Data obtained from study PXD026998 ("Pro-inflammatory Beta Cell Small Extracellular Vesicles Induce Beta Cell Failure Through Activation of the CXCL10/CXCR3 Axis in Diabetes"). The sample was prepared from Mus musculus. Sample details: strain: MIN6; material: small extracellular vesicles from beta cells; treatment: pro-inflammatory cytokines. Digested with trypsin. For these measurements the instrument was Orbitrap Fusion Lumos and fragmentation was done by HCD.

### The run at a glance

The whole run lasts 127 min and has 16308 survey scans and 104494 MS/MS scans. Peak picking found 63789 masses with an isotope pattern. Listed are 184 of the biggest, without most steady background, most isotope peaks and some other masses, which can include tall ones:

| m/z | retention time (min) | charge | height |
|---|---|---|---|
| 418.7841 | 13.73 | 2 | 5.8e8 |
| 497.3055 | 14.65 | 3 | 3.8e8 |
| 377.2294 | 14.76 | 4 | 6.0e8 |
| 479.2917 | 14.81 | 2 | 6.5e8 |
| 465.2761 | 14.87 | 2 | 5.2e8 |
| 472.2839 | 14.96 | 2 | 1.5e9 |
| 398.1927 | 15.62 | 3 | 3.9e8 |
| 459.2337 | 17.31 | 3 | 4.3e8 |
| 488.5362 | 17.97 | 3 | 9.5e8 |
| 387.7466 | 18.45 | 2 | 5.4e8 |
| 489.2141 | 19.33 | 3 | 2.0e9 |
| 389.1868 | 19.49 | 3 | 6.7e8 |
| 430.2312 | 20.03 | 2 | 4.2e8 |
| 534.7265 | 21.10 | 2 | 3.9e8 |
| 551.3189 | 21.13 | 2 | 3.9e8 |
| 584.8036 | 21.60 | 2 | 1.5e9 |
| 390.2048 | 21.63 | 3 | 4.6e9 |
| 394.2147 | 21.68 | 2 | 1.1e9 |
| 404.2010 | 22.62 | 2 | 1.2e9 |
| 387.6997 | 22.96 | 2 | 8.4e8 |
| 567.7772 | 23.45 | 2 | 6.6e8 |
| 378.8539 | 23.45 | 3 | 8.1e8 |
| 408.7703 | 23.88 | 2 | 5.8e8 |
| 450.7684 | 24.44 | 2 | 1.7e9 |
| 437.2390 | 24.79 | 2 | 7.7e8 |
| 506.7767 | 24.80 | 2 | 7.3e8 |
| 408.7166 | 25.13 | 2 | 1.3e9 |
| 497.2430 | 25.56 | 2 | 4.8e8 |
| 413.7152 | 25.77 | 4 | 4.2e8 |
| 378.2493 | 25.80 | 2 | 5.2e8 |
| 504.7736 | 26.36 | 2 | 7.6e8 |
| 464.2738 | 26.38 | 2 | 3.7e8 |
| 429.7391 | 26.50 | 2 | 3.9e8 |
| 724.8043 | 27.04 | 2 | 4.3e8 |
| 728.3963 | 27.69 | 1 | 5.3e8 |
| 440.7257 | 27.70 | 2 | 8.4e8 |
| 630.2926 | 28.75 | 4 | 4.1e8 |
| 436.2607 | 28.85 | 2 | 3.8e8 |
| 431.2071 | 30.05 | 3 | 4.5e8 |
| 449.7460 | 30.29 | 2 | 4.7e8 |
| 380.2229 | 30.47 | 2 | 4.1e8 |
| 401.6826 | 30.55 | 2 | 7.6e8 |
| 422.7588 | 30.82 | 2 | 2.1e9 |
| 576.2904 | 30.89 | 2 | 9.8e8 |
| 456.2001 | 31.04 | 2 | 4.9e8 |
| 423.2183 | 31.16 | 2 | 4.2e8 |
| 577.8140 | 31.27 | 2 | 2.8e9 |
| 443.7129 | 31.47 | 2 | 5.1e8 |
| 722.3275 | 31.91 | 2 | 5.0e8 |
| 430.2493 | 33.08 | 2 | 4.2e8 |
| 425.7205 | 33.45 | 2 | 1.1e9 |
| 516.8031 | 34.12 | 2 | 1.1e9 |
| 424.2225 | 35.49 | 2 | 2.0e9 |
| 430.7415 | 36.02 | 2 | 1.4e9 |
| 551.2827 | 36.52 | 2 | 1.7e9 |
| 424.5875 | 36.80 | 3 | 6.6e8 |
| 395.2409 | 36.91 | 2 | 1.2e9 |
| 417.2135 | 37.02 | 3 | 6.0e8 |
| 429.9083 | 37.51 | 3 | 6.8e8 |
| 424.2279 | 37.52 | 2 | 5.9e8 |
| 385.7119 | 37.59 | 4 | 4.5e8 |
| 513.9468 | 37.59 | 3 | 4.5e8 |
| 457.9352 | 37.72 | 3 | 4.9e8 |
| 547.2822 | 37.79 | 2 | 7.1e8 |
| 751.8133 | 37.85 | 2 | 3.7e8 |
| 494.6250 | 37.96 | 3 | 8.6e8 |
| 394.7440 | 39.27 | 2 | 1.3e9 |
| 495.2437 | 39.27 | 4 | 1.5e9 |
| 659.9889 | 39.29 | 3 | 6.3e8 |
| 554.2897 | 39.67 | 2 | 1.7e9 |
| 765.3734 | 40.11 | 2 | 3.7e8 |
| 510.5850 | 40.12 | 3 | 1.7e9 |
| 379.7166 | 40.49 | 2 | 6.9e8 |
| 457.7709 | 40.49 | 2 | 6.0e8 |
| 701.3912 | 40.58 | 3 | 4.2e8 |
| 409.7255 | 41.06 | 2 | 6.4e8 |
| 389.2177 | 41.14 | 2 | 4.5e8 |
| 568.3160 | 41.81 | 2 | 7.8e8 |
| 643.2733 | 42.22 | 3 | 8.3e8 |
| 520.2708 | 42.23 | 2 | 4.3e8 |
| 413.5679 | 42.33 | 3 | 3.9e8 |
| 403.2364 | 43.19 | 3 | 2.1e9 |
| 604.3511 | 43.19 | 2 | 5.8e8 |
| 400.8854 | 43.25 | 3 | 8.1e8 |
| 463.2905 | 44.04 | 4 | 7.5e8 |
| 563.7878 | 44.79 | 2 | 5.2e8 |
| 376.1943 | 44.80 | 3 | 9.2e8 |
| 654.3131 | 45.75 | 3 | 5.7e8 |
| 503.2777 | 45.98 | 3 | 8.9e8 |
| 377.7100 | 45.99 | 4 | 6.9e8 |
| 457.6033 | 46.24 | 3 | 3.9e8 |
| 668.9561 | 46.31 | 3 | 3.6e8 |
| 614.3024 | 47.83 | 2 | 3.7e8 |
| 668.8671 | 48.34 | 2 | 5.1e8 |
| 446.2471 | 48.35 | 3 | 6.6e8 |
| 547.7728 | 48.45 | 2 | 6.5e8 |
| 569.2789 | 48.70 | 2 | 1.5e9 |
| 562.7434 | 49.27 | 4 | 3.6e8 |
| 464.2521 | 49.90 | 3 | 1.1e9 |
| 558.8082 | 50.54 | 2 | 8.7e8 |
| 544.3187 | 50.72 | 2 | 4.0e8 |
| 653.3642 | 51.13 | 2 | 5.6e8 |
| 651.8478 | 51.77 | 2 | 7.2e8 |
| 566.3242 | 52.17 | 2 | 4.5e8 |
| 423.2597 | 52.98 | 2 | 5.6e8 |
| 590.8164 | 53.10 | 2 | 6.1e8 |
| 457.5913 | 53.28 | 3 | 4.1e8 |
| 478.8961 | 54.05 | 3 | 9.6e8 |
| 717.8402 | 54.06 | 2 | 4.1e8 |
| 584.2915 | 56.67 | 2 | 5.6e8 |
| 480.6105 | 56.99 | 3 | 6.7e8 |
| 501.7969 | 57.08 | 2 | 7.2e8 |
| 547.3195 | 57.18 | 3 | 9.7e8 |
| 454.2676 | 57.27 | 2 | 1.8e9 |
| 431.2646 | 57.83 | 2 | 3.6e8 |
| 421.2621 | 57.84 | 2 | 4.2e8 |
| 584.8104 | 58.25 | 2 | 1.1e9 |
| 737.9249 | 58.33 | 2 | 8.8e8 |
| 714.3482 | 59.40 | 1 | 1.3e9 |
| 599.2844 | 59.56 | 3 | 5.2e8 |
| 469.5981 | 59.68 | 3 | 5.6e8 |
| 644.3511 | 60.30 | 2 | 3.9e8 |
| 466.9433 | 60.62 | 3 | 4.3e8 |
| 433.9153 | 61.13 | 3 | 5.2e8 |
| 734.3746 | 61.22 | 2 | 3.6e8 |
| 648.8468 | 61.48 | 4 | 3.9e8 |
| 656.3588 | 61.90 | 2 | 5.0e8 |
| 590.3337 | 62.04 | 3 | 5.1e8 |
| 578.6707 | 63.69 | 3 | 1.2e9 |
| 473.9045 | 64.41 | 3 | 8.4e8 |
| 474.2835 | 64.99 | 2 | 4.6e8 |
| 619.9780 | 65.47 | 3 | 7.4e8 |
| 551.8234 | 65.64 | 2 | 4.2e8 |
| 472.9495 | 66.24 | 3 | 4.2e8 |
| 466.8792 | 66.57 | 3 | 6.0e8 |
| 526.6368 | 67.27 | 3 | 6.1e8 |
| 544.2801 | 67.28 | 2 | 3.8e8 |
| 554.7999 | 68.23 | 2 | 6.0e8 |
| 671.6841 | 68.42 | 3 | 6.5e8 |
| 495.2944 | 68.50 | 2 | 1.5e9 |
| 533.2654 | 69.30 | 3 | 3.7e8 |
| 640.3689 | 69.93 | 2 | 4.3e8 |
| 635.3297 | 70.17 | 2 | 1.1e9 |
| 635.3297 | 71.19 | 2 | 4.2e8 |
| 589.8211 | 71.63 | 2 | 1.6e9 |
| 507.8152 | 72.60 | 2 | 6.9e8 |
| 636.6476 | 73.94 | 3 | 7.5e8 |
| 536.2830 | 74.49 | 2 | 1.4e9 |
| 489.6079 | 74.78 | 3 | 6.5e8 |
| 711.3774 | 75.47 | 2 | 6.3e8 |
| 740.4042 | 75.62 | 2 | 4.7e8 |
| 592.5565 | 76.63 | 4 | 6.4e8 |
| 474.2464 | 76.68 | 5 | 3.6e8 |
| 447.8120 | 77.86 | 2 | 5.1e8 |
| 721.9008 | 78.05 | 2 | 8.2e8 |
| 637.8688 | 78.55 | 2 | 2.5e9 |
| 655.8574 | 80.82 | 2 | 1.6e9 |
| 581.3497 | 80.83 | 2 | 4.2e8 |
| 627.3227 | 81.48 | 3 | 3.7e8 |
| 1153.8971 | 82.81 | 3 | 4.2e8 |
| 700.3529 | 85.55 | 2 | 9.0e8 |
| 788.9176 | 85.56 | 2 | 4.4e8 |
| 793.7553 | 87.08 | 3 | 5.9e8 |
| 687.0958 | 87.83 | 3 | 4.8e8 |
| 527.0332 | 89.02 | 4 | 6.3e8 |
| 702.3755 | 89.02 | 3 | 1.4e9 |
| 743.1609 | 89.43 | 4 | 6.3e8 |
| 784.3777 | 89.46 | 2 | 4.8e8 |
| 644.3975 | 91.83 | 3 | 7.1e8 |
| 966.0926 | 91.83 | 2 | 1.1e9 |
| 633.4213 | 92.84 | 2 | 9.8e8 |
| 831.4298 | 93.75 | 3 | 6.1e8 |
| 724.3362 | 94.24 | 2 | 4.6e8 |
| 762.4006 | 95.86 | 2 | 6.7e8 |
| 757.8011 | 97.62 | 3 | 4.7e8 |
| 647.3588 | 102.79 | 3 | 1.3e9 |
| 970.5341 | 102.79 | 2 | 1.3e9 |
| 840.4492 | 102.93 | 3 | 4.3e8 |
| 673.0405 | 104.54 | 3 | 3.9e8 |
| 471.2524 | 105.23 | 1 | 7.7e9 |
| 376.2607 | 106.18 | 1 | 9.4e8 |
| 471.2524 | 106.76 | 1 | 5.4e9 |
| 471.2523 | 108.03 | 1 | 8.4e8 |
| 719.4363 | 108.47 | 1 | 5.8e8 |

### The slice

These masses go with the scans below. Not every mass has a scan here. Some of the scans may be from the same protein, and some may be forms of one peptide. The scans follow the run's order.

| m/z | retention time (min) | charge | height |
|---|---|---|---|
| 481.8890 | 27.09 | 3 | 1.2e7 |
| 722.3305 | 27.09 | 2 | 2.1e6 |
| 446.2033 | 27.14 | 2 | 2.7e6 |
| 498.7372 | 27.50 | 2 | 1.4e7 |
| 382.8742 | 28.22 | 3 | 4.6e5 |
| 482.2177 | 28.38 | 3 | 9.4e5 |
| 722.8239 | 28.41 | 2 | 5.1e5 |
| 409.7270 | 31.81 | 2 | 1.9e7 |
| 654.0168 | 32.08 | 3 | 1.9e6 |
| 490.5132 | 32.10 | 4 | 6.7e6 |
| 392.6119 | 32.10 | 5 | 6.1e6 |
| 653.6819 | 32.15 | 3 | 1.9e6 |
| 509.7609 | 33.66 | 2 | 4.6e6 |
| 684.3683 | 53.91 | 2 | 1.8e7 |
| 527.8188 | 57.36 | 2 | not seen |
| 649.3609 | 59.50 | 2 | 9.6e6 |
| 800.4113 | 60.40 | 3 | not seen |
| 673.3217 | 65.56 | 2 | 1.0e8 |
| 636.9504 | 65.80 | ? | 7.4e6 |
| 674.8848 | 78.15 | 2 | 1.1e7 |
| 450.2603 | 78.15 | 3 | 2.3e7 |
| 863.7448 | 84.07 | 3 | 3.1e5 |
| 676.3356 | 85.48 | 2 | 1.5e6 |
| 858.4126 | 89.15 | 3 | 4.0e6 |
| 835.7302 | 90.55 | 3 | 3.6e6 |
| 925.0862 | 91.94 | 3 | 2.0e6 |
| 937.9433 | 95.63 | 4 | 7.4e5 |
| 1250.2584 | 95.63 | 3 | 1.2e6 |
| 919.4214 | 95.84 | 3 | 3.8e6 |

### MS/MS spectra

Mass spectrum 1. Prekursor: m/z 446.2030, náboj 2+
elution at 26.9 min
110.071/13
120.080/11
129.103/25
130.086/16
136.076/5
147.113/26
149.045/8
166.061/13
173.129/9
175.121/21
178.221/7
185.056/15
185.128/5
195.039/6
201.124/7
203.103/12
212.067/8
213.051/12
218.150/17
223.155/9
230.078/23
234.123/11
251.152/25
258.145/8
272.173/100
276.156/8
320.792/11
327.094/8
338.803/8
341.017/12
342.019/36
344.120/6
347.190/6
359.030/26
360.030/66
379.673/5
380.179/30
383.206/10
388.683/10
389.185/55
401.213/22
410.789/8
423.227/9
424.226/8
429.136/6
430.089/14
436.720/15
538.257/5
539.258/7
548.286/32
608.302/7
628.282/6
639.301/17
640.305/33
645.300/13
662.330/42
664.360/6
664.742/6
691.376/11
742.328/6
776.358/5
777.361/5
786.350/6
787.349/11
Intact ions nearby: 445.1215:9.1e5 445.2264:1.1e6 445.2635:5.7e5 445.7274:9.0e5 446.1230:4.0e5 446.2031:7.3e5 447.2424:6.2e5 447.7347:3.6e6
Fragment annotation: y1 = 175.121 | y2 = 272.173 | y3 = 401.213 | y4 = 548.286 | y5 = 662.330 | y6 = 776.358 | y6++ = 388.683 | b2 = 230.078 | b3 = 344.120 | y3-H2O = 383.206 | y5-NH3 = 645.300 | y6-NH3++ = 380.179 | b2-H2O = 212.067 | b2-NH3 = 213.051 | b3-NH3 = 327.094 | imm. F = 120.080
Proposed peptide: DNNFEPR
Probability: 99%
Lower-ranked matches: none in contention
Source protein: Neuroendocrine convertase 1 (Pcsk1, P63239)

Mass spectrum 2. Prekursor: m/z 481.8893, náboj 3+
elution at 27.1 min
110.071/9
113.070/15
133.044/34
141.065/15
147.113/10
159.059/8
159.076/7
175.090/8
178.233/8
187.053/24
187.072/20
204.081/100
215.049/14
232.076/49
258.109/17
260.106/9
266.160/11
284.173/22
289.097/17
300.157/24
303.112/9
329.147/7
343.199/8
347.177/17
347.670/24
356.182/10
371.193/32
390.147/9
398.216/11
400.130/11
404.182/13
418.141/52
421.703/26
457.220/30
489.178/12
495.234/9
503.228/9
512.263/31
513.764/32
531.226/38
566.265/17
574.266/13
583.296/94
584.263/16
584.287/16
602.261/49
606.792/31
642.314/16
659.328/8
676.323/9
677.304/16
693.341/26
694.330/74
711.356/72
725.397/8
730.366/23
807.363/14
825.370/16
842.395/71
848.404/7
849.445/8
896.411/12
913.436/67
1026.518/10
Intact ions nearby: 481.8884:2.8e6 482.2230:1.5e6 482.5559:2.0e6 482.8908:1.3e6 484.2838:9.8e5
Fragment annotation: y1 = 147.113 | y2 = 284.173 | y3 = 398.216 | y4 = 512.263 | y5 = 583.296 | y6 = 711.356 | y6++ = 356.182 | y7 = 842.395 | y7++ = 421.703 | y8 = 913.436 | y8++ = 457.220 | y9 = 1026.518 | y9++ = 513.764 | y11++ = 606.792 | y12++ = 642.314 | b2 = 232.076 | b3 = 289.097 | b4 = 418.141 | b5 = 531.226 | b6 = 602.261 | y2-H2O = 266.160 | y4-NH3 = 495.234 | y5-NH3 = 566.265 | y6-NH3 = 694.330 | y6-NH3++ = 347.670 | y7-NH3 = 825.370 | y8-NH3 = 896.411 | b4-H2O = 400.130 | a1 = 133.044 | a2 = 204.081 | a4 = 390.147 | a5 = 503.228 | a6 = 574.266 | internal GE-CO = 159.076 | internal GE = 187.072 | internal AGE = 258.109 | internal MQ = 260.106 | internal GEI = 300.157 | internal AGEI = 371.193 | imm. H = 110.071
Proposed peptide: C(+57.02)AGEIAMQANNHK
Probability: 99%
Lower-ranked matches: none in contention
Source protein: Neuroendocrine convertase 1 (Pcsk1, P63239)

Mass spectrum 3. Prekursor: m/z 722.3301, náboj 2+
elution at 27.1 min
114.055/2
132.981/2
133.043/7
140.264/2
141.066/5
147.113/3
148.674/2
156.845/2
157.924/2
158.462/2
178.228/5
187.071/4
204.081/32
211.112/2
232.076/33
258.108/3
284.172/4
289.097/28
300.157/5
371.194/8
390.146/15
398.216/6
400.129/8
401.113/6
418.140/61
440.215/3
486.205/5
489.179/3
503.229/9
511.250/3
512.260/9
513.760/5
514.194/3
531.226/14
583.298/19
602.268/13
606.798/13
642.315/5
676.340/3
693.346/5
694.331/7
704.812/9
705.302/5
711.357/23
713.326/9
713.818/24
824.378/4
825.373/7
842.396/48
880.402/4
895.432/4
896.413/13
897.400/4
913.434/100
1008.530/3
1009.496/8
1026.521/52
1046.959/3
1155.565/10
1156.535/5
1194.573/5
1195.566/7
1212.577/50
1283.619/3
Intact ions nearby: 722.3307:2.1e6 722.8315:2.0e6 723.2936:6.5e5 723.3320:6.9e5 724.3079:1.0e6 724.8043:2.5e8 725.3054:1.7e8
The same neutral mass as scan 2, in a different charge state and at about the same time. Shared peaks include scan 2's y5, y6, y7, y8, y9, y9++, y11++ and y12++.
Fragment annotation: y1 = 147.113 | y2 = 284.172 | y3 = 398.216 | y4 = 512.260 | y5 = 583.298 | y6 = 711.357 | y7 = 842.396 | y8 = 913.434 | y9 = 1026.521 | y9++ = 513.760 | y10 = 1155.565 | y11 = 1212.577 | y11++ = 606.798 | y12 = 1283.619 | y12++ = 642.315 | b2 = 232.076 | b3 = 289.097 | b4 = 418.140 | b5 = 531.226 | b6 = 602.268 | y6-NH3 = 694.331 | y7-NH3 = 825.373 | y8-NH3 = 896.413 | y9-NH3 = 1009.496 | y11-H2O = 1194.573 | y11-NH3 = 1195.566 | b4-H2O = 400.129 | a1 = 133.043 | a2 = 204.081 | a4 = 390.146 | a5 = 503.229 | parent-H2O++ = 713.326 | parent-NH3++ = 713.818 | internal GE = 187.071 | internal AGE = 258.108 | internal GEI = 300.157 | internal AGEI = 371.194
Proposed peptide: C(+57.02)AGEIAMQANNHK
Probability: 99%
Lower-ranked matches: none in contention
Source protein: Neuroendocrine convertase 1 (Pcsk1, P63239)

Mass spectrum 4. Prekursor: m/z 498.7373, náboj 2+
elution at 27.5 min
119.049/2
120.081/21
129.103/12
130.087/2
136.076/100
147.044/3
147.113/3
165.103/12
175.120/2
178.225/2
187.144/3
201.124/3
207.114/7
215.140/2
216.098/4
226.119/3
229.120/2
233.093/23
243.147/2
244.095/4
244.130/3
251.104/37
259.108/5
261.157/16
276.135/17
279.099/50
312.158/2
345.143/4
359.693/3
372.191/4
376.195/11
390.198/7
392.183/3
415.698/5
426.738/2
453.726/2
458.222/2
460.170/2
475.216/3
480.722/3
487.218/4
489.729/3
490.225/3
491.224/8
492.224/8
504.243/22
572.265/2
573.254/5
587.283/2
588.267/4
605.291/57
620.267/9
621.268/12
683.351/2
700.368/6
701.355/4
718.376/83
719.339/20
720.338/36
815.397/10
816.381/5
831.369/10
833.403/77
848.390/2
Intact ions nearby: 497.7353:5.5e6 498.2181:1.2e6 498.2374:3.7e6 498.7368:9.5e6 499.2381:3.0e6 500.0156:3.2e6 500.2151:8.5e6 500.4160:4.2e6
Fragment annotation: y1 = 147.113 | y2 = 261.157 | y3 = 390.198 | y4 = 504.243 | y5 = 605.291 | y6 = 718.376 | y6++ = 359.693 | y7 = 833.403 | b2 = 279.099 | b3 = 392.183 | y1-H2O = 129.103 | y1-NH3 = 130.087 | y2-H2O = 243.147 | y2-NH3 = 244.130 | y3-H2O = 372.191 | y4-NH3 = 487.218 | y5-H2O = 587.283 | y5-NH3 = 588.267 | y6-H2O = 700.368 | y6-NH3 = 701.355 | y7-H2O = 815.397 | y7-NH3 = 816.381 | b4-H2O = 475.216 | a2 = 251.104 | parent-H2O++ = 489.729 | parent-NH3++ = 490.225 | internal LT-CO = 187.144 | internal DL-CO = 201.124 | internal LT = 215.140 | internal TN = 216.098 | internal DL = 229.120 | internal NE = 244.095 | internal TNE = 345.143 | imm. Y = 136.076
Proposed peptide: YDLTNENK
Probability: 99%
Lower-ranked matches: none in contention
Source protein: Neuroendocrine convertase 1 (Pcsk1, P63239)

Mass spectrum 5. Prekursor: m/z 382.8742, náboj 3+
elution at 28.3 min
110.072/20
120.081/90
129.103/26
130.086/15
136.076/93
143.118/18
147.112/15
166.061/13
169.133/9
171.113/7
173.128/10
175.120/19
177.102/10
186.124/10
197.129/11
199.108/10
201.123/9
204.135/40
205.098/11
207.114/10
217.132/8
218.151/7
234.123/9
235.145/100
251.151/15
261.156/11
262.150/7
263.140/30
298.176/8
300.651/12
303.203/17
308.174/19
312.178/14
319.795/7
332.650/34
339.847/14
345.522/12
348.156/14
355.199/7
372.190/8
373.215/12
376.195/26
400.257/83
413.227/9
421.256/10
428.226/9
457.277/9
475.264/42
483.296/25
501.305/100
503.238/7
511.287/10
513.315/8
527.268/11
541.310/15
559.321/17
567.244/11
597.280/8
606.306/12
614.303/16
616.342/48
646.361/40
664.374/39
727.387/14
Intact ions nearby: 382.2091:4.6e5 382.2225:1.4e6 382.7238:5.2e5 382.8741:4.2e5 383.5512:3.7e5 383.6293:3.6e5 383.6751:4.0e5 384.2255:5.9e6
Fragment annotation: y1 = 175.120 | y2 = 262.150 | y3 = 376.195 | y4 = 475.264 | y5 = 606.306 | b5 = 428.226 | b6 = 541.310 | b4-H2O++ = 177.102 | a6 = 513.315
Proposed peptide: KNGAGLMVNSR
Probability: 90%
Lower-ranked matches: none in contention
Source protein: Neuroendocrine convertase 1 (Pcsk1, P63239)
Probable co-eluting peptide: IHGILSNTHR, charge 3, m/z 383.22; its peaks: b2 = 251.151 | b3 = 308.174 | y2 = 312.178 | y3 = 413.227 | b4 = 421.256 | y4 = 527.268 | y5 = 614.303 | y6 = 727.387

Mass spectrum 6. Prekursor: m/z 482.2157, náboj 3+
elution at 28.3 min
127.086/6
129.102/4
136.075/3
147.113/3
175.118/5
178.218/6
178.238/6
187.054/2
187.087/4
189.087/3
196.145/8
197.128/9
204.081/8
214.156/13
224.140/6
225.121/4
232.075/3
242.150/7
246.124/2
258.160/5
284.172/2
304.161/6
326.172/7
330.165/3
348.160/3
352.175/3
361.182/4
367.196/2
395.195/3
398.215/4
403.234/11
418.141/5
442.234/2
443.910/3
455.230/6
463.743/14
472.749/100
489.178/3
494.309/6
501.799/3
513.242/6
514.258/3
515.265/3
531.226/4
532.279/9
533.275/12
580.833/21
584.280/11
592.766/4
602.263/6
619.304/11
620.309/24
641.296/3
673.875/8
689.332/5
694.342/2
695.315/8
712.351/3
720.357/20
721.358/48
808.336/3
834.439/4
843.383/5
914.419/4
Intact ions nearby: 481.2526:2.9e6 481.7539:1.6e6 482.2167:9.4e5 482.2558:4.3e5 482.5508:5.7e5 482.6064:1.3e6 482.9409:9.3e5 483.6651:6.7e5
Relative to scan 2, the neutral mass is about 0.98 Da heavier. Shared peaks include scan 2's b2, b4, b5, b6, y1, y2 and y3. Moved by the same mass: that scan's y4 to 513.242, y5 to 584.280, y6 to 712.351, y7 to 843.383, y8 to 914.419.
Fragment annotation: y1 = 147.113 | y2 = 284.172 | y3 = 398.215 | y4 = 513.242 | y5 = 584.280 | y6 = 712.351 | y7 = 843.383 | y8 = 914.419 | y9++ = 514.258 | b2 = 232.075 | b4 = 418.141 | b5 = 531.226 | b6 = 602.263 | y1-H2O = 129.102 | y6-NH3 = 695.315 | y6-NH3++ = 348.160 | a2 = 204.081
Proposed peptide: C(+57.02)AGEIAMQAN(+0.98)NHK
Probability: 85%
Lower-ranked matches: none in contention
Source protein: Neuroendocrine convertase 1 (Pcsk1, P63239)

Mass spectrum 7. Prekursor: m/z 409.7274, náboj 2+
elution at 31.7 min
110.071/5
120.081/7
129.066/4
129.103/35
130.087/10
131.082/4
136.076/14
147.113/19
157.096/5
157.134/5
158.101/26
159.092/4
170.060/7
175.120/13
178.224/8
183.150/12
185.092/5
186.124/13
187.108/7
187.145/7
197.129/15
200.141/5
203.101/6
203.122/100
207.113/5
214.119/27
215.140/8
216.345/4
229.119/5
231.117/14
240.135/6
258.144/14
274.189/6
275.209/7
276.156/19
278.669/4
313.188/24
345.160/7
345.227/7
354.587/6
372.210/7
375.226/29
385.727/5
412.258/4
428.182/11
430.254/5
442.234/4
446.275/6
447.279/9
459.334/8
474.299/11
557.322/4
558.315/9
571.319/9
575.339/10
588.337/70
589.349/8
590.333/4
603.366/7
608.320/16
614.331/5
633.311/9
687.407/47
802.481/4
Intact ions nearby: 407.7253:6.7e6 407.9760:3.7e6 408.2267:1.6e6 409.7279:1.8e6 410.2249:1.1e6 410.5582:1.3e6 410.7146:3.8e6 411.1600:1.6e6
Fragment annotation: y1 = 147.113 | y2 = 276.156 | y3 = 375.226 | y4 = 474.299 | y5 = 588.337 | y6 = 687.407 | b2 = 231.117 | b3 = 345.160 | y1-H2O = 129.103 | y1-NH3 = 130.087 | y2-H2O = 258.144 | a2 = 203.122 | internal VN-CO = 186.124 | internal VN = 214.119 | internal VE = 229.119 | internal VNV = 313.188 | internal VNVV = 412.258 | internal NVVE = 442.234
Proposed peptide: MVNVVEK
Probability: 99%
Lower-ranked matches: none in contention
Source protein: Neuroendocrine convertase 1 (Pcsk1, P63239)

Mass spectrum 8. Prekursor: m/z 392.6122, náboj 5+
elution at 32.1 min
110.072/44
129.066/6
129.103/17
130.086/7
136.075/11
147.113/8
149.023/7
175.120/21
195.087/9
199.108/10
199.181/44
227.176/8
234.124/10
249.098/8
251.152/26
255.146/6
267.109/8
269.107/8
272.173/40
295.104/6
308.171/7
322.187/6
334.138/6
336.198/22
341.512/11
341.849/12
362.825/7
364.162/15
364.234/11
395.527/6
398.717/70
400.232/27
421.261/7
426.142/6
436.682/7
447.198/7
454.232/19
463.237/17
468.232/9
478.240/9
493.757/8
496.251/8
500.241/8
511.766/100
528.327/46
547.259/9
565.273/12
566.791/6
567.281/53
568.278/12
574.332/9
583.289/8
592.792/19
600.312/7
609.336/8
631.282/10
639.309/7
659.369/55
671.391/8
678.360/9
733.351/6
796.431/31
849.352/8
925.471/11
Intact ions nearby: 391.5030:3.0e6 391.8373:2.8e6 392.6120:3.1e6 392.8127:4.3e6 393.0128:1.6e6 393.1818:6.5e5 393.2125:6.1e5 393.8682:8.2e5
Fragment annotation: y1 = 175.120 | y2 = 272.173 | y3 = 400.232 | y4 = 528.327 | y5 = 659.369 | y6 = 796.431 | y6++ = 398.717 | y7 = 925.471 | y7++ = 463.237 | y8++ = 511.766 | y8+++ = 341.512 | b2 = 227.176 | y2-NH3 = 255.146 | y7-H2O++ = 454.232 | y9-H2O++ = 566.791 | y9-NH3++ = 567.281 | y13-NH3++ = 733.351 | a2 = 199.181 | internal HG = 195.087 | internal EH-H2O = 249.098 | internal LH = 251.152 | internal EH = 267.109 | internal HM = 269.107 | internal LHG = 308.171 | internal PEH = 364.162 | internal ILH = 364.234 | imm. H = 110.072 | y8+++ M+1 = 341.849
Proposed peptide: LILHGTSSQPEHMKQPR
Probability: 99%
Lower-ranked matches: none in contention
Source protein: Neuroendocrine convertase 1 (Pcsk1, P63239)

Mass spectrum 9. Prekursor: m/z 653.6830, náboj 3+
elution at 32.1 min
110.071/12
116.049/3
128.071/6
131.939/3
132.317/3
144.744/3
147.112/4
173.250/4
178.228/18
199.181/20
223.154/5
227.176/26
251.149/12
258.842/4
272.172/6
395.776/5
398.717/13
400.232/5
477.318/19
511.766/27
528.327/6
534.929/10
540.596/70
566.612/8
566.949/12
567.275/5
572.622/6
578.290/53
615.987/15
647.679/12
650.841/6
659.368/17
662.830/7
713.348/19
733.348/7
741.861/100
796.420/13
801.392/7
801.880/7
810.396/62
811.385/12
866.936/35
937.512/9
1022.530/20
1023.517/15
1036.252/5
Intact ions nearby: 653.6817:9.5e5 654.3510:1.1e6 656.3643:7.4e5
Same neutral mass as scan 8, at another charge and at about the same time. Shared peaks include scan 8's b2, y2, y3, y4, y5, y6, y6++ and y8++.
Fragment annotation: y2 = 272.172 | y3 = 400.232 | y4 = 528.327 | y5 = 659.368 | y6 = 796.420 | y6++ = 398.717 | y8 = 1022.530 | y8++ = 511.766 | y11++ = 662.830 | y12++ = 713.348 | y13++ = 741.861 | y14++ = 810.396 | y14+++ = 540.596 | y15++ = 866.936 | y15+++ = 578.290 | y16+++ = 615.987 | b2 = 227.176 | b4 = 477.318 | b9 = 937.512 | b12++ = 650.841 | y9-NH3++ = 567.275 | y13-NH3++ = 733.348 | y14-H2O++ = 801.392 | y14-NH3++ = 801.880 | a2 = 199.181 | parent-H2O+++ = 647.679 | internal LH-CO = 223.154 | internal LH = 251.149 | imm. H = 110.071
Proposed peptide: LILHGTSSQPEHMKQPR
Probability: 99%
Lower-ranked matches: none in contention
Source protein: Neuroendocrine convertase 1 (Pcsk1, P63239)

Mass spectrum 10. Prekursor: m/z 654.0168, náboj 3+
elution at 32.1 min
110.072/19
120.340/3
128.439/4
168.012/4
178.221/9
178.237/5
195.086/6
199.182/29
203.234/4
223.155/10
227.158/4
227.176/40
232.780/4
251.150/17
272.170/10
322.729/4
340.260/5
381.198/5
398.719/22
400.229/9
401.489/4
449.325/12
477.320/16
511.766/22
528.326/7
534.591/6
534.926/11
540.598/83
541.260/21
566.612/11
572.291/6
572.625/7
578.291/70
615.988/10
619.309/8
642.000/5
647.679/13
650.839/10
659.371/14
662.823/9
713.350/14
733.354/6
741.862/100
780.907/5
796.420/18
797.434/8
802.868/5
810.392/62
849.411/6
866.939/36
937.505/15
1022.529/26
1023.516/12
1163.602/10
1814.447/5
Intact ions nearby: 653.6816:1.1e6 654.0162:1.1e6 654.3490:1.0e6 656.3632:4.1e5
Fragment annotation: y2 = 272.170 | y3 = 400.229 | y4 = 528.326 | y5 = 659.371 | y6 = 796.420 | y6++ = 398.719 | y8 = 1022.529 | y8++ = 511.766 | y10++ = 619.309 | y11++ = 662.823 | y12++ = 713.350 | y13++ = 741.862 | y14++ = 810.392 | y14+++ = 540.598 | y15++ = 866.939 | y15+++ = 578.291 | y16+++ = 615.988 | b2 = 227.176 | b3 = 340.260 | b4 = 477.320 | b9 = 937.505 | b11 = 1163.602 | b12++ = 650.839 | y13-NH3++ = 733.354 | a2 = 199.182 | a4 = 449.325 | parent-H2O+++ = 647.679 | internal HG = 195.086 | internal LH-CO = 223.155 | internal LH = 251.150 | imm. H = 110.072
Proposed peptide: LILHGTSSQPEHMKQPR as its M+1 isotope
Probability: 99%
Lower-ranked matches: none in contention
Source protein: Neuroendocrine convertase 1 (Pcsk1, P63239)

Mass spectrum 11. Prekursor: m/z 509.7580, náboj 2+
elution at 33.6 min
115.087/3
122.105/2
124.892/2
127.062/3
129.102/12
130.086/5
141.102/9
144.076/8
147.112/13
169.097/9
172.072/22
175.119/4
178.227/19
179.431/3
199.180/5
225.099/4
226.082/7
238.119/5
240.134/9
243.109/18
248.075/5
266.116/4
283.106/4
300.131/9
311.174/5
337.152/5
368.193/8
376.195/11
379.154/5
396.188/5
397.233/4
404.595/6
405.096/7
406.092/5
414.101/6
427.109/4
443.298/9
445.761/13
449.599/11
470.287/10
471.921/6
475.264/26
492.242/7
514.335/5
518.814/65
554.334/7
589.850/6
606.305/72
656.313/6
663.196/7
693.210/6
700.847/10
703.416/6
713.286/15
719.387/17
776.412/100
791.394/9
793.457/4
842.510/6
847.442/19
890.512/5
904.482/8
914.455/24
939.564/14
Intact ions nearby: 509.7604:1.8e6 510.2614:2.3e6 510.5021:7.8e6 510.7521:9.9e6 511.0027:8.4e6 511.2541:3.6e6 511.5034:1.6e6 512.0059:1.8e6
Against scan 5, the neutral mass is about 128.10 Da lighter. Shared peaks include that scan's y1, y3, y4 and y5. Moved by the same mass: scan 5's b5 to 300.131 (b4 here).
Fragment annotation: y1 = 175.119 | y3 = 376.195 | y4 = 475.264 | y5 = 606.305 | y6 = 719.387 | y7 = 776.412 | y8 = 847.442 | b2 = 172.072 | b3 = 243.109 | b4 = 300.131 | b3-H2O = 225.099 | b3-NH3 = 226.082 | b4-NH3 = 283.106 | b5-NH3 = 396.188 | a2 = 144.076
Proposed peptide: NGAGLMVNSR
Probability: 99%
Lower-ranked matches: none in contention
Source protein: Neuroendocrine convertase 1 (Pcsk1, P63239)

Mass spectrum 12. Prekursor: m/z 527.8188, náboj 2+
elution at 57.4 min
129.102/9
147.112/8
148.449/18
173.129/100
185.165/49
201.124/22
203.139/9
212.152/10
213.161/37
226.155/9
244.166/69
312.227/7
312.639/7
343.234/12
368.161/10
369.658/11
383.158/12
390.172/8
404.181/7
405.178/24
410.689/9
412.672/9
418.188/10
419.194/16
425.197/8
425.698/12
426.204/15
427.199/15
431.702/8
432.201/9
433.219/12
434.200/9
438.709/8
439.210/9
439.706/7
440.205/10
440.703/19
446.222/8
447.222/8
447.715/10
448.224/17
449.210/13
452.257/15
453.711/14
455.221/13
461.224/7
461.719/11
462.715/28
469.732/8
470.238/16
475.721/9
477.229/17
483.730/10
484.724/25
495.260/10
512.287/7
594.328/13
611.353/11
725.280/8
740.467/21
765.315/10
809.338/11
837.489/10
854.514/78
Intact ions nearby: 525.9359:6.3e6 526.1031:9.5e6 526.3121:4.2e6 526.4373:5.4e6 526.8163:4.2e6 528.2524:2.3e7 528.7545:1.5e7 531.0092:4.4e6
Fragment annotation: y1 = 147.112 | y2 = 244.166 | y3 = 343.234 | y7 = 740.467 | y8 = 854.514 | b2 = 201.124 | y1-H2O = 129.102 | y2-H2O = 226.155 | y8-NH3 = 837.489 | a2 = 173.129
Proposed peptide: SLNGNLLVPK
Probability: 99%
Lower-ranked matches: none in contention
Source protein: Neuroendocrine convertase 1 (Pcsk1, P63239)

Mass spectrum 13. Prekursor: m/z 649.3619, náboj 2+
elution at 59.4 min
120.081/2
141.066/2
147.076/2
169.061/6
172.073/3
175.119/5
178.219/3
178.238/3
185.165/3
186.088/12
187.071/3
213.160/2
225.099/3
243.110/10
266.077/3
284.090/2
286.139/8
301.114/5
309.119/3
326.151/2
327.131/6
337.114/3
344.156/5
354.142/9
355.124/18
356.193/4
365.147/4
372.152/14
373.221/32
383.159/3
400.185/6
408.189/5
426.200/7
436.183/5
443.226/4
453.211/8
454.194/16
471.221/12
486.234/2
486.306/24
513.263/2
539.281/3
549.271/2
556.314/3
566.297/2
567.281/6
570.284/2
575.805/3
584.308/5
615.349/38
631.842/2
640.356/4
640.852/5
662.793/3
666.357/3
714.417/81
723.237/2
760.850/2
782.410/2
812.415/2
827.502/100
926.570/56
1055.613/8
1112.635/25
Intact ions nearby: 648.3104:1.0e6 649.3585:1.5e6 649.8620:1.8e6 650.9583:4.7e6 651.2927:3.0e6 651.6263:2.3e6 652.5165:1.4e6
Fragment annotation: y1 = 175.119 | y3 = 373.221 | y4 = 486.306 | y5 = 615.349 | y6 = 714.417 | y7 = 827.502 | y8 = 926.570 | y9 = 1055.613 | y10 = 1112.635 | b2 = 186.088 | b3 = 243.110 | b4 = 372.152 | b5 = 471.221 | b6 = 584.308 | b8 = 812.415 | y3-NH3 = 356.193 | b2-NH3 = 169.061 | b3-H2O = 225.099 | b4-H2O = 354.142 | b4-NH3 = 355.124 | b5-H2O = 453.211 | b5-NH3 = 454.194 | b6-H2O = 566.297 | b6-NH3 = 567.281 | a4 = 344.156 | a5 = 443.226 | a6 = 556.314 | parent-H2O++ = 640.356 | parent-NH3++ = 640.852 | internal NG = 172.073 | internal VI-CO = 185.165 | internal GE = 187.071 | internal VI = 213.160 | internal GEV = 286.139 | internal NGE = 301.114 | internal NGEV = 400.185
Proposed peptide: ANGEVIVEIPTR
Probability: 98%
Lower-ranked matches: none in contention
Source protein: Neuroendocrine convertase 1 (Pcsk1, P63239)

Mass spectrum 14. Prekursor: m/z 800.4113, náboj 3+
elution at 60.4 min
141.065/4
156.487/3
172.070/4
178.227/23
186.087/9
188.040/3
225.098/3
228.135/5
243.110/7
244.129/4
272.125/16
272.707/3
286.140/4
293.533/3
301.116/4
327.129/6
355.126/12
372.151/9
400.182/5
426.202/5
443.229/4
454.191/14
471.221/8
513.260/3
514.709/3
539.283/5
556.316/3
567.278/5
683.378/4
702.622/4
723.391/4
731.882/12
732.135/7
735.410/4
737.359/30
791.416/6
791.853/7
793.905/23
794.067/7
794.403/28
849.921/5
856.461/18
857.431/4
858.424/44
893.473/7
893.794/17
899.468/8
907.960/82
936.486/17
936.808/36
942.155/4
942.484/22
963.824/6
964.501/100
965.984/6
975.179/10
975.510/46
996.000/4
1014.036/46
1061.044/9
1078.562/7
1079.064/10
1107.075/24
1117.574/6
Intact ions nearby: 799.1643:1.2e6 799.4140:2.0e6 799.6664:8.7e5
Fragment annotation: y13++ = 737.359 | y14++ = 793.905 | y15++ = 858.424 | y16++ = 907.960 | y17++ = 964.501 | y18++ = 1014.036 | y19++ = 1078.562 | y20++ = 1107.075 | b2 = 186.087 | b3 = 243.110 | b4 = 372.151 | b5 = 471.221 | b7 = 683.378 | y5-H2O = 556.316 | y15-NH3++ = 849.921 | b3-H2O = 225.098 | b4-NH3 = 355.126 | b5-NH3 = 454.191 | b6-NH3 = 567.278 | a5 = 443.229 | parent-H2O+++ = 794.067 | parent-NH3+++ = 794.403 | internal GEV = 286.140 | internal NGE = 301.116 | internal NGEV = 400.182 | y19++ M+1 = 1079.064
Proposed peptide: ANGEVIVEIPTRAC(+57.02)EGQENAIK as its M+1 isotope
Probability: 90%
Lower-ranked matches: none in contention
Source protein: Neuroendocrine convertase 1 (Pcsk1, P63239)

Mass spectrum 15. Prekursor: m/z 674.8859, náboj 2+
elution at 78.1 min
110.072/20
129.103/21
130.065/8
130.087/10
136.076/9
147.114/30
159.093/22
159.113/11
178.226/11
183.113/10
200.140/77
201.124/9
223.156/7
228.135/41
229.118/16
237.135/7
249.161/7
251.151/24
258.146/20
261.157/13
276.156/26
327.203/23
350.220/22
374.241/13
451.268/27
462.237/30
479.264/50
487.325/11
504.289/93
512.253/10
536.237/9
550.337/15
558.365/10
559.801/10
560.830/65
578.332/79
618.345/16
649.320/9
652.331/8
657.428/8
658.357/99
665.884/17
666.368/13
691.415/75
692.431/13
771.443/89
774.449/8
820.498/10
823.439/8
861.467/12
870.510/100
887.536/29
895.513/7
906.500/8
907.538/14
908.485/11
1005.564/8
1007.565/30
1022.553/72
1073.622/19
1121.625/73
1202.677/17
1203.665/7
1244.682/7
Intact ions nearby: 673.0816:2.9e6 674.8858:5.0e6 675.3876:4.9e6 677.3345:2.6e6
Fragment annotation: y1 = 147.114 | y2 = 276.156 | y3 = 462.237 | y5 = 658.357 | y6 = 771.443 | y7 = 870.510 | y8 = 1007.565 | y8++ = 504.289 | y9++ = 560.830 | y10++ = 618.345 | b2 = 229.118 | b4 = 479.264 | b5 = 578.332 | b6 = 691.415 | b8 = 887.536 | b9 = 1073.622 | y1-H2O = 129.103 | y1-NH3 = 130.087 | y2-H2O = 258.146 | a2 = 201.124 | a4 = 451.268 | a5 = 550.337 | parent-H2O++ = 665.884 | parent-NH3++ = 666.368 | internal LH-CO = 223.156 | internal HV = 237.135 | internal LH = 251.151 | internal LHV = 350.220 | internal PVWE = 512.253 | imm. H = 110.072 | imm. W = 159.093
Proposed peptide: LDLHVIPVWEK
Probability: 99%
Lower-ranked matches: none in contention
Source protein: Neuroendocrine convertase 1 (Pcsk1, P63239)

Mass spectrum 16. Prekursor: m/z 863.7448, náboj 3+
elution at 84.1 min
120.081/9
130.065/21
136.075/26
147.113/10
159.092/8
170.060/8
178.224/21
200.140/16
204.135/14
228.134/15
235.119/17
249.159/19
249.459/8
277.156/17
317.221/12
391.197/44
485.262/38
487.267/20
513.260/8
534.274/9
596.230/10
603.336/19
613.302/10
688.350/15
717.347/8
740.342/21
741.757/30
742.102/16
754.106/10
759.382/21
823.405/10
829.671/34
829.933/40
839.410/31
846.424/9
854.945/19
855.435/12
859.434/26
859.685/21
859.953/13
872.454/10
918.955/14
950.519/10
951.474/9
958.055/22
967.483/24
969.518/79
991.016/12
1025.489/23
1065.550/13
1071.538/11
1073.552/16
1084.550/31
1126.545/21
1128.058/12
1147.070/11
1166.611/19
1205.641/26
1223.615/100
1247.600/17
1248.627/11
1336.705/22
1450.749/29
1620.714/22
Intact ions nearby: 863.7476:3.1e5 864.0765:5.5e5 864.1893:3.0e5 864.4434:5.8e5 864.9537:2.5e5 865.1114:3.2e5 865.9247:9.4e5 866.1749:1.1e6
Fragment annotation: y1 = 147.113 | y4 = 487.267 | y6 = 688.350 | y7 = 759.382 | y8 = 872.454 | y9 = 969.518 | y9++ = 485.262 | y10 = 1084.550 | y11 = 1247.600 | b6 = 740.342 | b7 = 839.410 | b8 = 1025.489 | b9 = 1126.545 | b13 = 1620.714 | y8-NH3 = 855.435 | imm. Y = 136.075 | imm. W = 159.092
Proposed peptide: DM(+15.99)QHLVVWTSEYDPLASNPGWK
Probability: 98%
Lower-ranked matches: none in contention
Source protein: Neuroendocrine convertase 1 (Pcsk1, P63239)

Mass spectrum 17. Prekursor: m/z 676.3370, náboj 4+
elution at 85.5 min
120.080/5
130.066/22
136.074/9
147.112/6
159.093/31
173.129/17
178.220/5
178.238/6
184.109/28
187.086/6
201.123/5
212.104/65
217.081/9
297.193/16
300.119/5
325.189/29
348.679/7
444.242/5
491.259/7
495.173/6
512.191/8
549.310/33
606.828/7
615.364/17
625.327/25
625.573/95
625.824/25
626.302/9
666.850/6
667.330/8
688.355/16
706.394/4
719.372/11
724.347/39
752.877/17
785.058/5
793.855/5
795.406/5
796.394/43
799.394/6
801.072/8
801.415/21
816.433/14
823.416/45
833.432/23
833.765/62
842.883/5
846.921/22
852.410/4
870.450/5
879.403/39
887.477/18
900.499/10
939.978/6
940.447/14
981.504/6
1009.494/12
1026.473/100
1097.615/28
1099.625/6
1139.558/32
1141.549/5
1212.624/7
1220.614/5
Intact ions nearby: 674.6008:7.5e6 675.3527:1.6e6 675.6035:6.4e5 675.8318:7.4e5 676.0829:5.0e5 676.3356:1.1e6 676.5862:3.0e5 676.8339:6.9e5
Fragment annotation: y1 = 147.112 | y5 = 615.364 | y7 = 816.433 | y8 = 887.477 | y8++ = 444.242 | y10 = 1097.615 | y10++ = 549.310 | y11++ = 606.828 | y12++ = 688.355 | y13++ = 752.877 | y14++ = 796.394 | y15++ = 846.921 | b4 = 512.191 | b6 = 724.347 | b7 = 823.416 | b8 = 1009.494 | b22+++ = 852.410 | y8-NH3 = 870.450 | b13-H2O++ = 793.855 | a8 = 981.504 | internal SEYD = 495.173 | imm. Y = 136.074 | imm. W = 159.093
Proposed peptide: DMQHLVVWTSEYDPLASNPGWKK as its M+1 isotope
Probability: 99%
Lower-ranked matches: none in contention
Source protein: Neuroendocrine convertase 1 (Pcsk1, P63239)

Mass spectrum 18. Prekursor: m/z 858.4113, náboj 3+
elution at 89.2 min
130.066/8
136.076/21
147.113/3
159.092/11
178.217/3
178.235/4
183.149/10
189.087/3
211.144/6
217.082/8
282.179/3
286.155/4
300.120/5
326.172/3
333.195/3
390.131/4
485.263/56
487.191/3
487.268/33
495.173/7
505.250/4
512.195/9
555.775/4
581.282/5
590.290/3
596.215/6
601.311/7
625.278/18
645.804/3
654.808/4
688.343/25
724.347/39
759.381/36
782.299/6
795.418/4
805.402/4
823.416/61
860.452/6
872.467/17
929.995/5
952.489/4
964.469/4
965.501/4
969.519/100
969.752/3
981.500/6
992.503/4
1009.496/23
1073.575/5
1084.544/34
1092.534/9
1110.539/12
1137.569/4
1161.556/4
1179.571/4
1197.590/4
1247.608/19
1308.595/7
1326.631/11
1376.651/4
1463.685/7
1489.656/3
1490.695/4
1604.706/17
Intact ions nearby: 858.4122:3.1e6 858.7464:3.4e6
Against scan 16, the neutral mass is about 16.00 Da lighter. The peaks in common include that scan's y4, y6, y7, y8, y9, y9++, y10 and y11. Shifted by that mass: that scan's b6 to 724.347, b7 to 823.416, b8 to 1009.496, b9 to 1110.539, b13 to 1604.706.
Fragment annotation: y1 = 147.113 | y2 = 333.195 | y4 = 487.268 | y5 = 601.311 | y6 = 688.343 | y7 = 759.381 | y8 = 872.467 | y9 = 969.519 | y9++ = 485.263 | y10 = 1084.544 | y11 = 1247.608 | y12 = 1376.651 | y13 = 1463.685 | b4 = 512.195 | b5 = 625.278 | b6 = 724.347 | b7 = 823.416 | b8 = 1009.496 | b8++ = 505.250 | b9 = 1110.539 | b9++ = 555.775 | b13 = 1604.706 | y9-NH3 = 952.489 | b7-H2O = 805.402 | b9-H2O = 1092.534 | b10-H2O = 1179.571 | b10-H2O++ = 590.290 | b11-H2O++ = 654.808 | a7 = 795.418 | a8 = 981.500 | internal PL-CO = 183.149 | internal TS = 189.087 | internal PL = 211.144 | internal SE = 217.082 | internal PLA = 282.179 | internal VW = 286.155 | internal DPL = 326.172 | internal SEYD = 495.173 | imm. Y = 136.076 | imm. W = 159.092
Proposed peptide: DMQHLVVWTSEYDPLASNPGWK
Probability: 99%
Lower-ranked matches: none in contention
Source protein: Neuroendocrine convertase 1 (Pcsk1, P63239)

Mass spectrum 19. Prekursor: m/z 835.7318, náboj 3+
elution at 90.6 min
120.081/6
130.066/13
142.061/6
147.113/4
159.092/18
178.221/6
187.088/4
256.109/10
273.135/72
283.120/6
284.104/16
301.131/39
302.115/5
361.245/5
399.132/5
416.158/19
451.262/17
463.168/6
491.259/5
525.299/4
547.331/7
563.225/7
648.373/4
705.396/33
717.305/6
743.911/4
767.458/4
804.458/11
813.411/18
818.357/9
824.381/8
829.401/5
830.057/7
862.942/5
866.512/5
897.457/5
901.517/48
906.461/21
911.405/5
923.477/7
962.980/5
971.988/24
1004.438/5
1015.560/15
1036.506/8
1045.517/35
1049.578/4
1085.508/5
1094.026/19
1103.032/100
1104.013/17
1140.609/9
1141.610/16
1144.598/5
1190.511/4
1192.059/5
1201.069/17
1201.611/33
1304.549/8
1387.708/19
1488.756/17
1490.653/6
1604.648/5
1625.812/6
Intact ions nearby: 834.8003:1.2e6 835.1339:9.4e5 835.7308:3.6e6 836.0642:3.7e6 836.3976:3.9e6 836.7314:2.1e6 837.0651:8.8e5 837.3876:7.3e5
Fragment annotation: y1 = 147.113 | y3 = 361.245 | y4 = 547.331 | y5 = 648.373 | y6 = 705.396 | y7 = 804.458 | y8 = 901.517 | y8++ = 451.262 | y9 = 1015.560 | y10 = 1144.598 | y11 = 1201.611 | y12 = 1387.708 | y13 = 1488.756 | y14 = 1625.812 | y14++ = 813.411 | y15++ = 862.942 | y16++ = 906.461 | y17++ = 971.988 | y18++ = 1045.517 | y19++ = 1103.032 | b2 = 301.131 | b3 = 416.158 | b4 = 563.225 | b10 = 1304.549 | b13 = 1604.648 | y16-H2O++ = 897.457 | y17-H2O++ = 962.980 | y18-H2O++ = 1036.506 | y19-H2O++ = 1094.026 | b2-H2O = 283.120 | b2-NH3 = 284.104 | b3-NH3 = 399.132 | a2 = 273.135 | parent-NH3+++ = 830.057 | internal WD = 302.115 | imm. F = 120.081 | imm. W = 159.092
Proposed peptide: NWDFMSVHTWGENPVGTWTLK
Probability: 99%
Lower-ranked matches: none in contention
Source protein: Neuroendocrine convertase 1 (Pcsk1, P63239)

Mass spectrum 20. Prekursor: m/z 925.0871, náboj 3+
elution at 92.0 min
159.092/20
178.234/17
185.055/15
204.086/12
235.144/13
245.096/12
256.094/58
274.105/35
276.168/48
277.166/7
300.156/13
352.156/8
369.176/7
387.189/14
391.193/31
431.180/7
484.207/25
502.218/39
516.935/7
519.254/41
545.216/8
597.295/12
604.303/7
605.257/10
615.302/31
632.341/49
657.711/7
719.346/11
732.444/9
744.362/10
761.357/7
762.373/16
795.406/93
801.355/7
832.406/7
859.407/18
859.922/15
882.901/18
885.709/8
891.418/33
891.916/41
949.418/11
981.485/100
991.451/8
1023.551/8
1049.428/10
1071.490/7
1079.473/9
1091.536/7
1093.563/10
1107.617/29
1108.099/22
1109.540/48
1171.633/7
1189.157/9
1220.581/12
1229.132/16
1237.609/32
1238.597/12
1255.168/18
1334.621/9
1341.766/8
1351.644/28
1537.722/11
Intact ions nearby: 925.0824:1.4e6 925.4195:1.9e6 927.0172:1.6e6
Fragment annotation: y2 = 276.168 | y3 = 391.193 | y4 = 519.254 | y5 = 632.341 | y6 = 795.406 | y7 = 981.485 | y8 = 1109.540 | y9 = 1237.609 | y10 = 1351.644 | y11 = 1537.722 | y13++ = 891.418 | y16++ = 1079.473 | b3 = 274.105 | b4 = 387.189 | b5 = 502.218 | b6 = 615.302 | b7 = 762.373 | b9 = 991.451 | y8-H2O = 1091.536 | y9-NH3 = 1220.581 | y10-NH3 = 1334.621 | y13-CH4SO++ = 859.407 | y13-NH3++ = 882.901 | b2-H2O = 185.055 | b3-H2O = 256.094 | b4-H2O = 369.176 | b5-H2O = 484.207 | b6-H2O = 597.295 | b7-H2O = 744.362 | internal PM(+15.99) = 245.096 | internal ALD = 300.156 | internal PM(+15.99)W = 431.180 | imm. W = 159.092 | y13++ M+1 = 891.916
Proposed peptide: DSALDLFNDPM(+15.99)WNQQWYLQDTR as its M+1 isotope
Probability: 98%
Lower-ranked matches: none in contention
Source protein: Neuroendocrine convertase 1 (Pcsk1, P63239)

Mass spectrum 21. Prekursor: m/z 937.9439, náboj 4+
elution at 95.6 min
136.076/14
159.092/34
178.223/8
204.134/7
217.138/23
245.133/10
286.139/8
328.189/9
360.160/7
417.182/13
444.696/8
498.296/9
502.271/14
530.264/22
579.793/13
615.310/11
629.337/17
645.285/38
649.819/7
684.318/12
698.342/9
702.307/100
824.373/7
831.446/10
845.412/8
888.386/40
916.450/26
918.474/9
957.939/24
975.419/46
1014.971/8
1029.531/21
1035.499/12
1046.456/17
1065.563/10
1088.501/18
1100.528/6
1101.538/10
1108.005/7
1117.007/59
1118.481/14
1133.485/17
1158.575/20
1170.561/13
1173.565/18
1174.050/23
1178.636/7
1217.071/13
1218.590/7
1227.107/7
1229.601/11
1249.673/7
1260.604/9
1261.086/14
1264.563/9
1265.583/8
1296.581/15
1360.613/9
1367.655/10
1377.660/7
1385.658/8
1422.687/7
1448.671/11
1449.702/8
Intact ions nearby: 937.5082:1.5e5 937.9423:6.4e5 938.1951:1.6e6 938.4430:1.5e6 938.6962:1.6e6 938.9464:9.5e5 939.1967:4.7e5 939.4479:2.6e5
Fragment annotation: y2 = 204.134 | y6 = 645.285 | y7 = 702.307 | y8 = 888.386 | y8++ = 444.696 | y9 = 975.419 | y10 = 1046.456 | y11 = 1133.485 | y18++ = 957.939 | y19++ = 1014.971 | y20++ = 1088.501 | y21++ = 1117.007 | y22++ = 1173.565 | y23++ = 1217.071 | y26++ = 1360.613 | b2 = 245.133 | b3 = 360.160 | b4 = 417.182 | b5 = 530.264 | b6 = 629.337 | b8 = 845.412 | b9 = 916.450 | b10 = 1029.531 | b11 = 1158.575 | b12 = 1229.601 | b23++ = 1170.561 | b24++ = 1227.107 | y21-H2O++ = 1108.005 | b14-H2O = 1385.658 | b24-NH3++ = 1218.590 | b28-NH3++ = 1422.687 | a2 = 217.138 | a5 = 502.271 | internal LDG = 286.139 | internal VDI = 328.189 | imm. Y = 136.076 | imm. W = 159.092
Proposed peptide: MLDGIVTDAIEASSIGFNPGHVDIYSASWGPNDDGK
Probability: 99%
Lower-ranked matches: none in contention
Source protein: Neuroendocrine convertase 1 (Pcsk1, P63239)

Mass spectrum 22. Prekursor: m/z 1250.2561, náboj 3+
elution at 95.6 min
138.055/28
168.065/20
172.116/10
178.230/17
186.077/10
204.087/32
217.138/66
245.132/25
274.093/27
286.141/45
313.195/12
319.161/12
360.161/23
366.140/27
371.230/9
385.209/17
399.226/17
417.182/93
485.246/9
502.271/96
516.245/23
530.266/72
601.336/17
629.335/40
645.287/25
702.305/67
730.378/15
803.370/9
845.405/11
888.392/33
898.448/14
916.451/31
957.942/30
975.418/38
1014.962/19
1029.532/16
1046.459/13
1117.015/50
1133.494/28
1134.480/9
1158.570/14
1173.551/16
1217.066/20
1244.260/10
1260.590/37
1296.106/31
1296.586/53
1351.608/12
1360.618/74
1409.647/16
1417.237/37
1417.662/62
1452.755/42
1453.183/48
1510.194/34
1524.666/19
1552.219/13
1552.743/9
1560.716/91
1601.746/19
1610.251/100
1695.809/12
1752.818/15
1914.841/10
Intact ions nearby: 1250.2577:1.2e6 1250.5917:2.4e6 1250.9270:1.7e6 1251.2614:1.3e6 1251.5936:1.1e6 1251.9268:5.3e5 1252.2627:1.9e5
Same neutral mass as scan 21, in a different charge state and at about the same time. The peaks in common include that scan's y10, y11, y18++, y19++, y21++, y22++, y23++ and y26++.
Fragment annotation: y3 = 319.161 | y6 = 645.287 | y7 = 702.305 | y8 = 888.392 | y9 = 975.418 | y10 = 1046.459 | y11 = 1133.494 | y13 = 1409.647 | y14 = 1524.666 | y18 = 1914.841 | y18++ = 957.942 | y19++ = 1014.962 | y21++ = 1117.015 | y22++ = 1173.551 | y23++ = 1217.066 | y24++ = 1260.590 | y25++ = 1296.106 | y26++ = 1360.618 | y29++ = 1510.194 | y30++ = 1560.716 | y31++ = 1610.251 | y34++ = 1752.818 | b2 = 245.132 | b3 = 360.161 | b4 = 417.182 | b5 = 530.266 | b6 = 629.335 | b7 = 730.378 | b8 = 845.405 | b9 = 916.451 | b10 = 1029.532 | b11 = 1158.570 | b30++ = 1552.743 | y15-H2O++ = 803.370 | y26-H2O++ = 1351.608 | y30-NH3++ = 1552.219 | y31-NH3++ = 1601.746 | b9-H2O = 898.448 | a2 = 217.138 | a5 = 502.271 | a6 = 601.336 | parent-H2O+++ = 1244.260 | internal LDG = 286.141 | internal GIVT = 371.230 | internal DGIV = 385.209 | internal LDGI = 399.226
Proposed peptide: MLDGIVTDAIEASSIGFNPGHVDIYSASWGPNDDGK
Probability: 99%
Lower-ranked matches: none in contention
Source protein: Neuroendocrine convertase 1 (Pcsk1, P63239)

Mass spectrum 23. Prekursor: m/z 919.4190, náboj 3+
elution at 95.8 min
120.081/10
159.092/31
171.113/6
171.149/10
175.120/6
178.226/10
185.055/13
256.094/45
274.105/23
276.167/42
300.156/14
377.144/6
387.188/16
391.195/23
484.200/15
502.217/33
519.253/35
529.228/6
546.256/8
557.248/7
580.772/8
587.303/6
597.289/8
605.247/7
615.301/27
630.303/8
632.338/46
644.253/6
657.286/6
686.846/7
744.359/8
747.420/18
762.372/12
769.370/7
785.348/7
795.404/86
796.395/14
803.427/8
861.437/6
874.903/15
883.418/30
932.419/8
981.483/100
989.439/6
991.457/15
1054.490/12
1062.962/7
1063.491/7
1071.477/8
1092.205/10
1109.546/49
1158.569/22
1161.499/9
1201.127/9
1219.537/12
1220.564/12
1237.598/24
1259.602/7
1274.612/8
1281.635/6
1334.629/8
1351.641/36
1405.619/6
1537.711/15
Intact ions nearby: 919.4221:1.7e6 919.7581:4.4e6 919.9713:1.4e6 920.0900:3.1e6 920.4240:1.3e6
Fragment annotation: y1 = 175.120 | y2 = 276.167 | y3 = 391.195 | y4 = 519.253 | y5 = 632.338 | y6 = 795.404 | y7 = 981.483 | y8 = 1109.546 | y9 = 1237.598 | y10 = 1351.641 | y11 = 1537.711 | y11++ = 769.370 | y13++ = 883.418 | y16++ = 1071.477 | b3 = 274.105 | b4 = 387.188 | b5 = 502.217 | b6 = 615.301 | b7 = 762.372 | b11 = 1219.537 | b12 = 1405.619 | y9-NH3 = 1220.564 | y10-NH3 = 1334.629 | y13-NH3++ = 874.903 | y14-NH3++ = 932.419 | y15-NH3++ = 989.439 | y16-NH3++ = 1062.962 | b2-H2O = 185.055 | b3-H2O = 256.094 | b5-H2O = 484.200 | b6-H2O = 597.289 | b7-H2O = 744.359 | a6 = 587.303 | internal ALD = 300.156 | internal PMWN = 529.228 | internal WNQQ = 557.248 | internal PMWNQ = 657.286 | internal PMWNQQ = 785.348 | imm. F = 120.081 | imm. W = 159.092
Proposed peptide: DSALDLFNDPMWNQQWYLQDTR
Probability: 99%
Lower-ranked matches: none in contention
Source protein: Neuroendocrine convertase 1 (Pcsk1, P63239)

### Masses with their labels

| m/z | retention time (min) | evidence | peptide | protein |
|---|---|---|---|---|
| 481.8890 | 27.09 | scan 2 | C(+57.02)AGEIAMQANNHK | Pcsk1 |
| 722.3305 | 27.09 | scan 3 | C(+57.02)AGEIAMQANNHK | Pcsk1 |
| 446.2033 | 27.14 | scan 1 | DNNFEPR | Pcsk1 |
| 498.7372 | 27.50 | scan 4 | YDLTNENK | Pcsk1 |
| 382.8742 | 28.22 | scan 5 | KNGAGLMVNSR | Pcsk1 |
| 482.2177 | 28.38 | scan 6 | C(+57.02)AGEIAMQAN(+0.98)NHK | Pcsk1 |
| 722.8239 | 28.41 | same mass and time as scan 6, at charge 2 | C(+57.02)AGEIAMQAN(+0.98)NHK | Pcsk1 |
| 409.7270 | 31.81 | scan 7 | MVNVVEK | Pcsk1 |
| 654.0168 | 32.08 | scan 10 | LILHGTSSQPEHMKQPR as its M+1 isotope | Pcsk1 |
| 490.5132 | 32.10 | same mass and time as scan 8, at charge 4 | LILHGTSSQPEHMKQPR | Pcsk1 |
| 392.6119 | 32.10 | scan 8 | LILHGTSSQPEHMKQPR | Pcsk1 |
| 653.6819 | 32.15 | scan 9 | LILHGTSSQPEHMKQPR | Pcsk1 |
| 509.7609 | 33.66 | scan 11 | NGAGLMVNSR | Pcsk1 |
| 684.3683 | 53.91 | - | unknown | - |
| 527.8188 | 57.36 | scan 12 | SLNGNLLVPK | Pcsk1 |
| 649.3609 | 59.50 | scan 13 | ANGEVIVEIPTR | Pcsk1 |
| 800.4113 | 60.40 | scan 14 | ANGEVIVEIPTRAC(+57.02)EGQENAIK as its M+1 isotope | Pcsk1 |
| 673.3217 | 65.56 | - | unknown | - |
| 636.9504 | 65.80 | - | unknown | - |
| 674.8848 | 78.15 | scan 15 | LDLHVIPVWEK | Pcsk1 |
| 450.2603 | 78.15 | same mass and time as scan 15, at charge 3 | LDLHVIPVWEK | Pcsk1 |
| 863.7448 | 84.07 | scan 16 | DM(+15.99)QHLVVWTSEYDPLASNPGWK | Pcsk1 |
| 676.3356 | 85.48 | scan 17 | DMQHLVVWTSEYDPLASNPGWKK as its M+1 isotope | Pcsk1 |
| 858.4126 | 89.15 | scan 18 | DMQHLVVWTSEYDPLASNPGWK | Pcsk1 |
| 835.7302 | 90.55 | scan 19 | NWDFMSVHTWGENPVGTWTLK | Pcsk1 |
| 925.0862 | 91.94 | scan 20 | DSALDLFNDPM(+15.99)WNQQWYLQDTR as its M+1 isotope | Pcsk1 |
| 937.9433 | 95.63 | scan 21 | MLDGIVTDAIEASSIGFNPGHVDIYSASWGPNDDGK | Pcsk1 |
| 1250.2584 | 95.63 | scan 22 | MLDGIVTDAIEASSIGFNPGHVDIYSASWGPNDDGK | Pcsk1 |
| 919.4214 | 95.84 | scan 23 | DSALDLFNDPMWNQQWYLQDTR | Pcsk1 |

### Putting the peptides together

- Scans 1, 2, 3, 4, 5, 6, 7, 8, 9, 10, 11, 12, 13, 14, 15, 16, 17, 18, 19, 20, 21, 22 and 23: 16 peptides of Neuroendocrine convertase 1 (Pcsk1, P63239). These scans cover residues 115-136, 144-154, 200-207, 212-224, 240-275, 406-438, 471-477, 481-502, 550-570, 589-605, 623-629 and 635-644 of its 753 residues.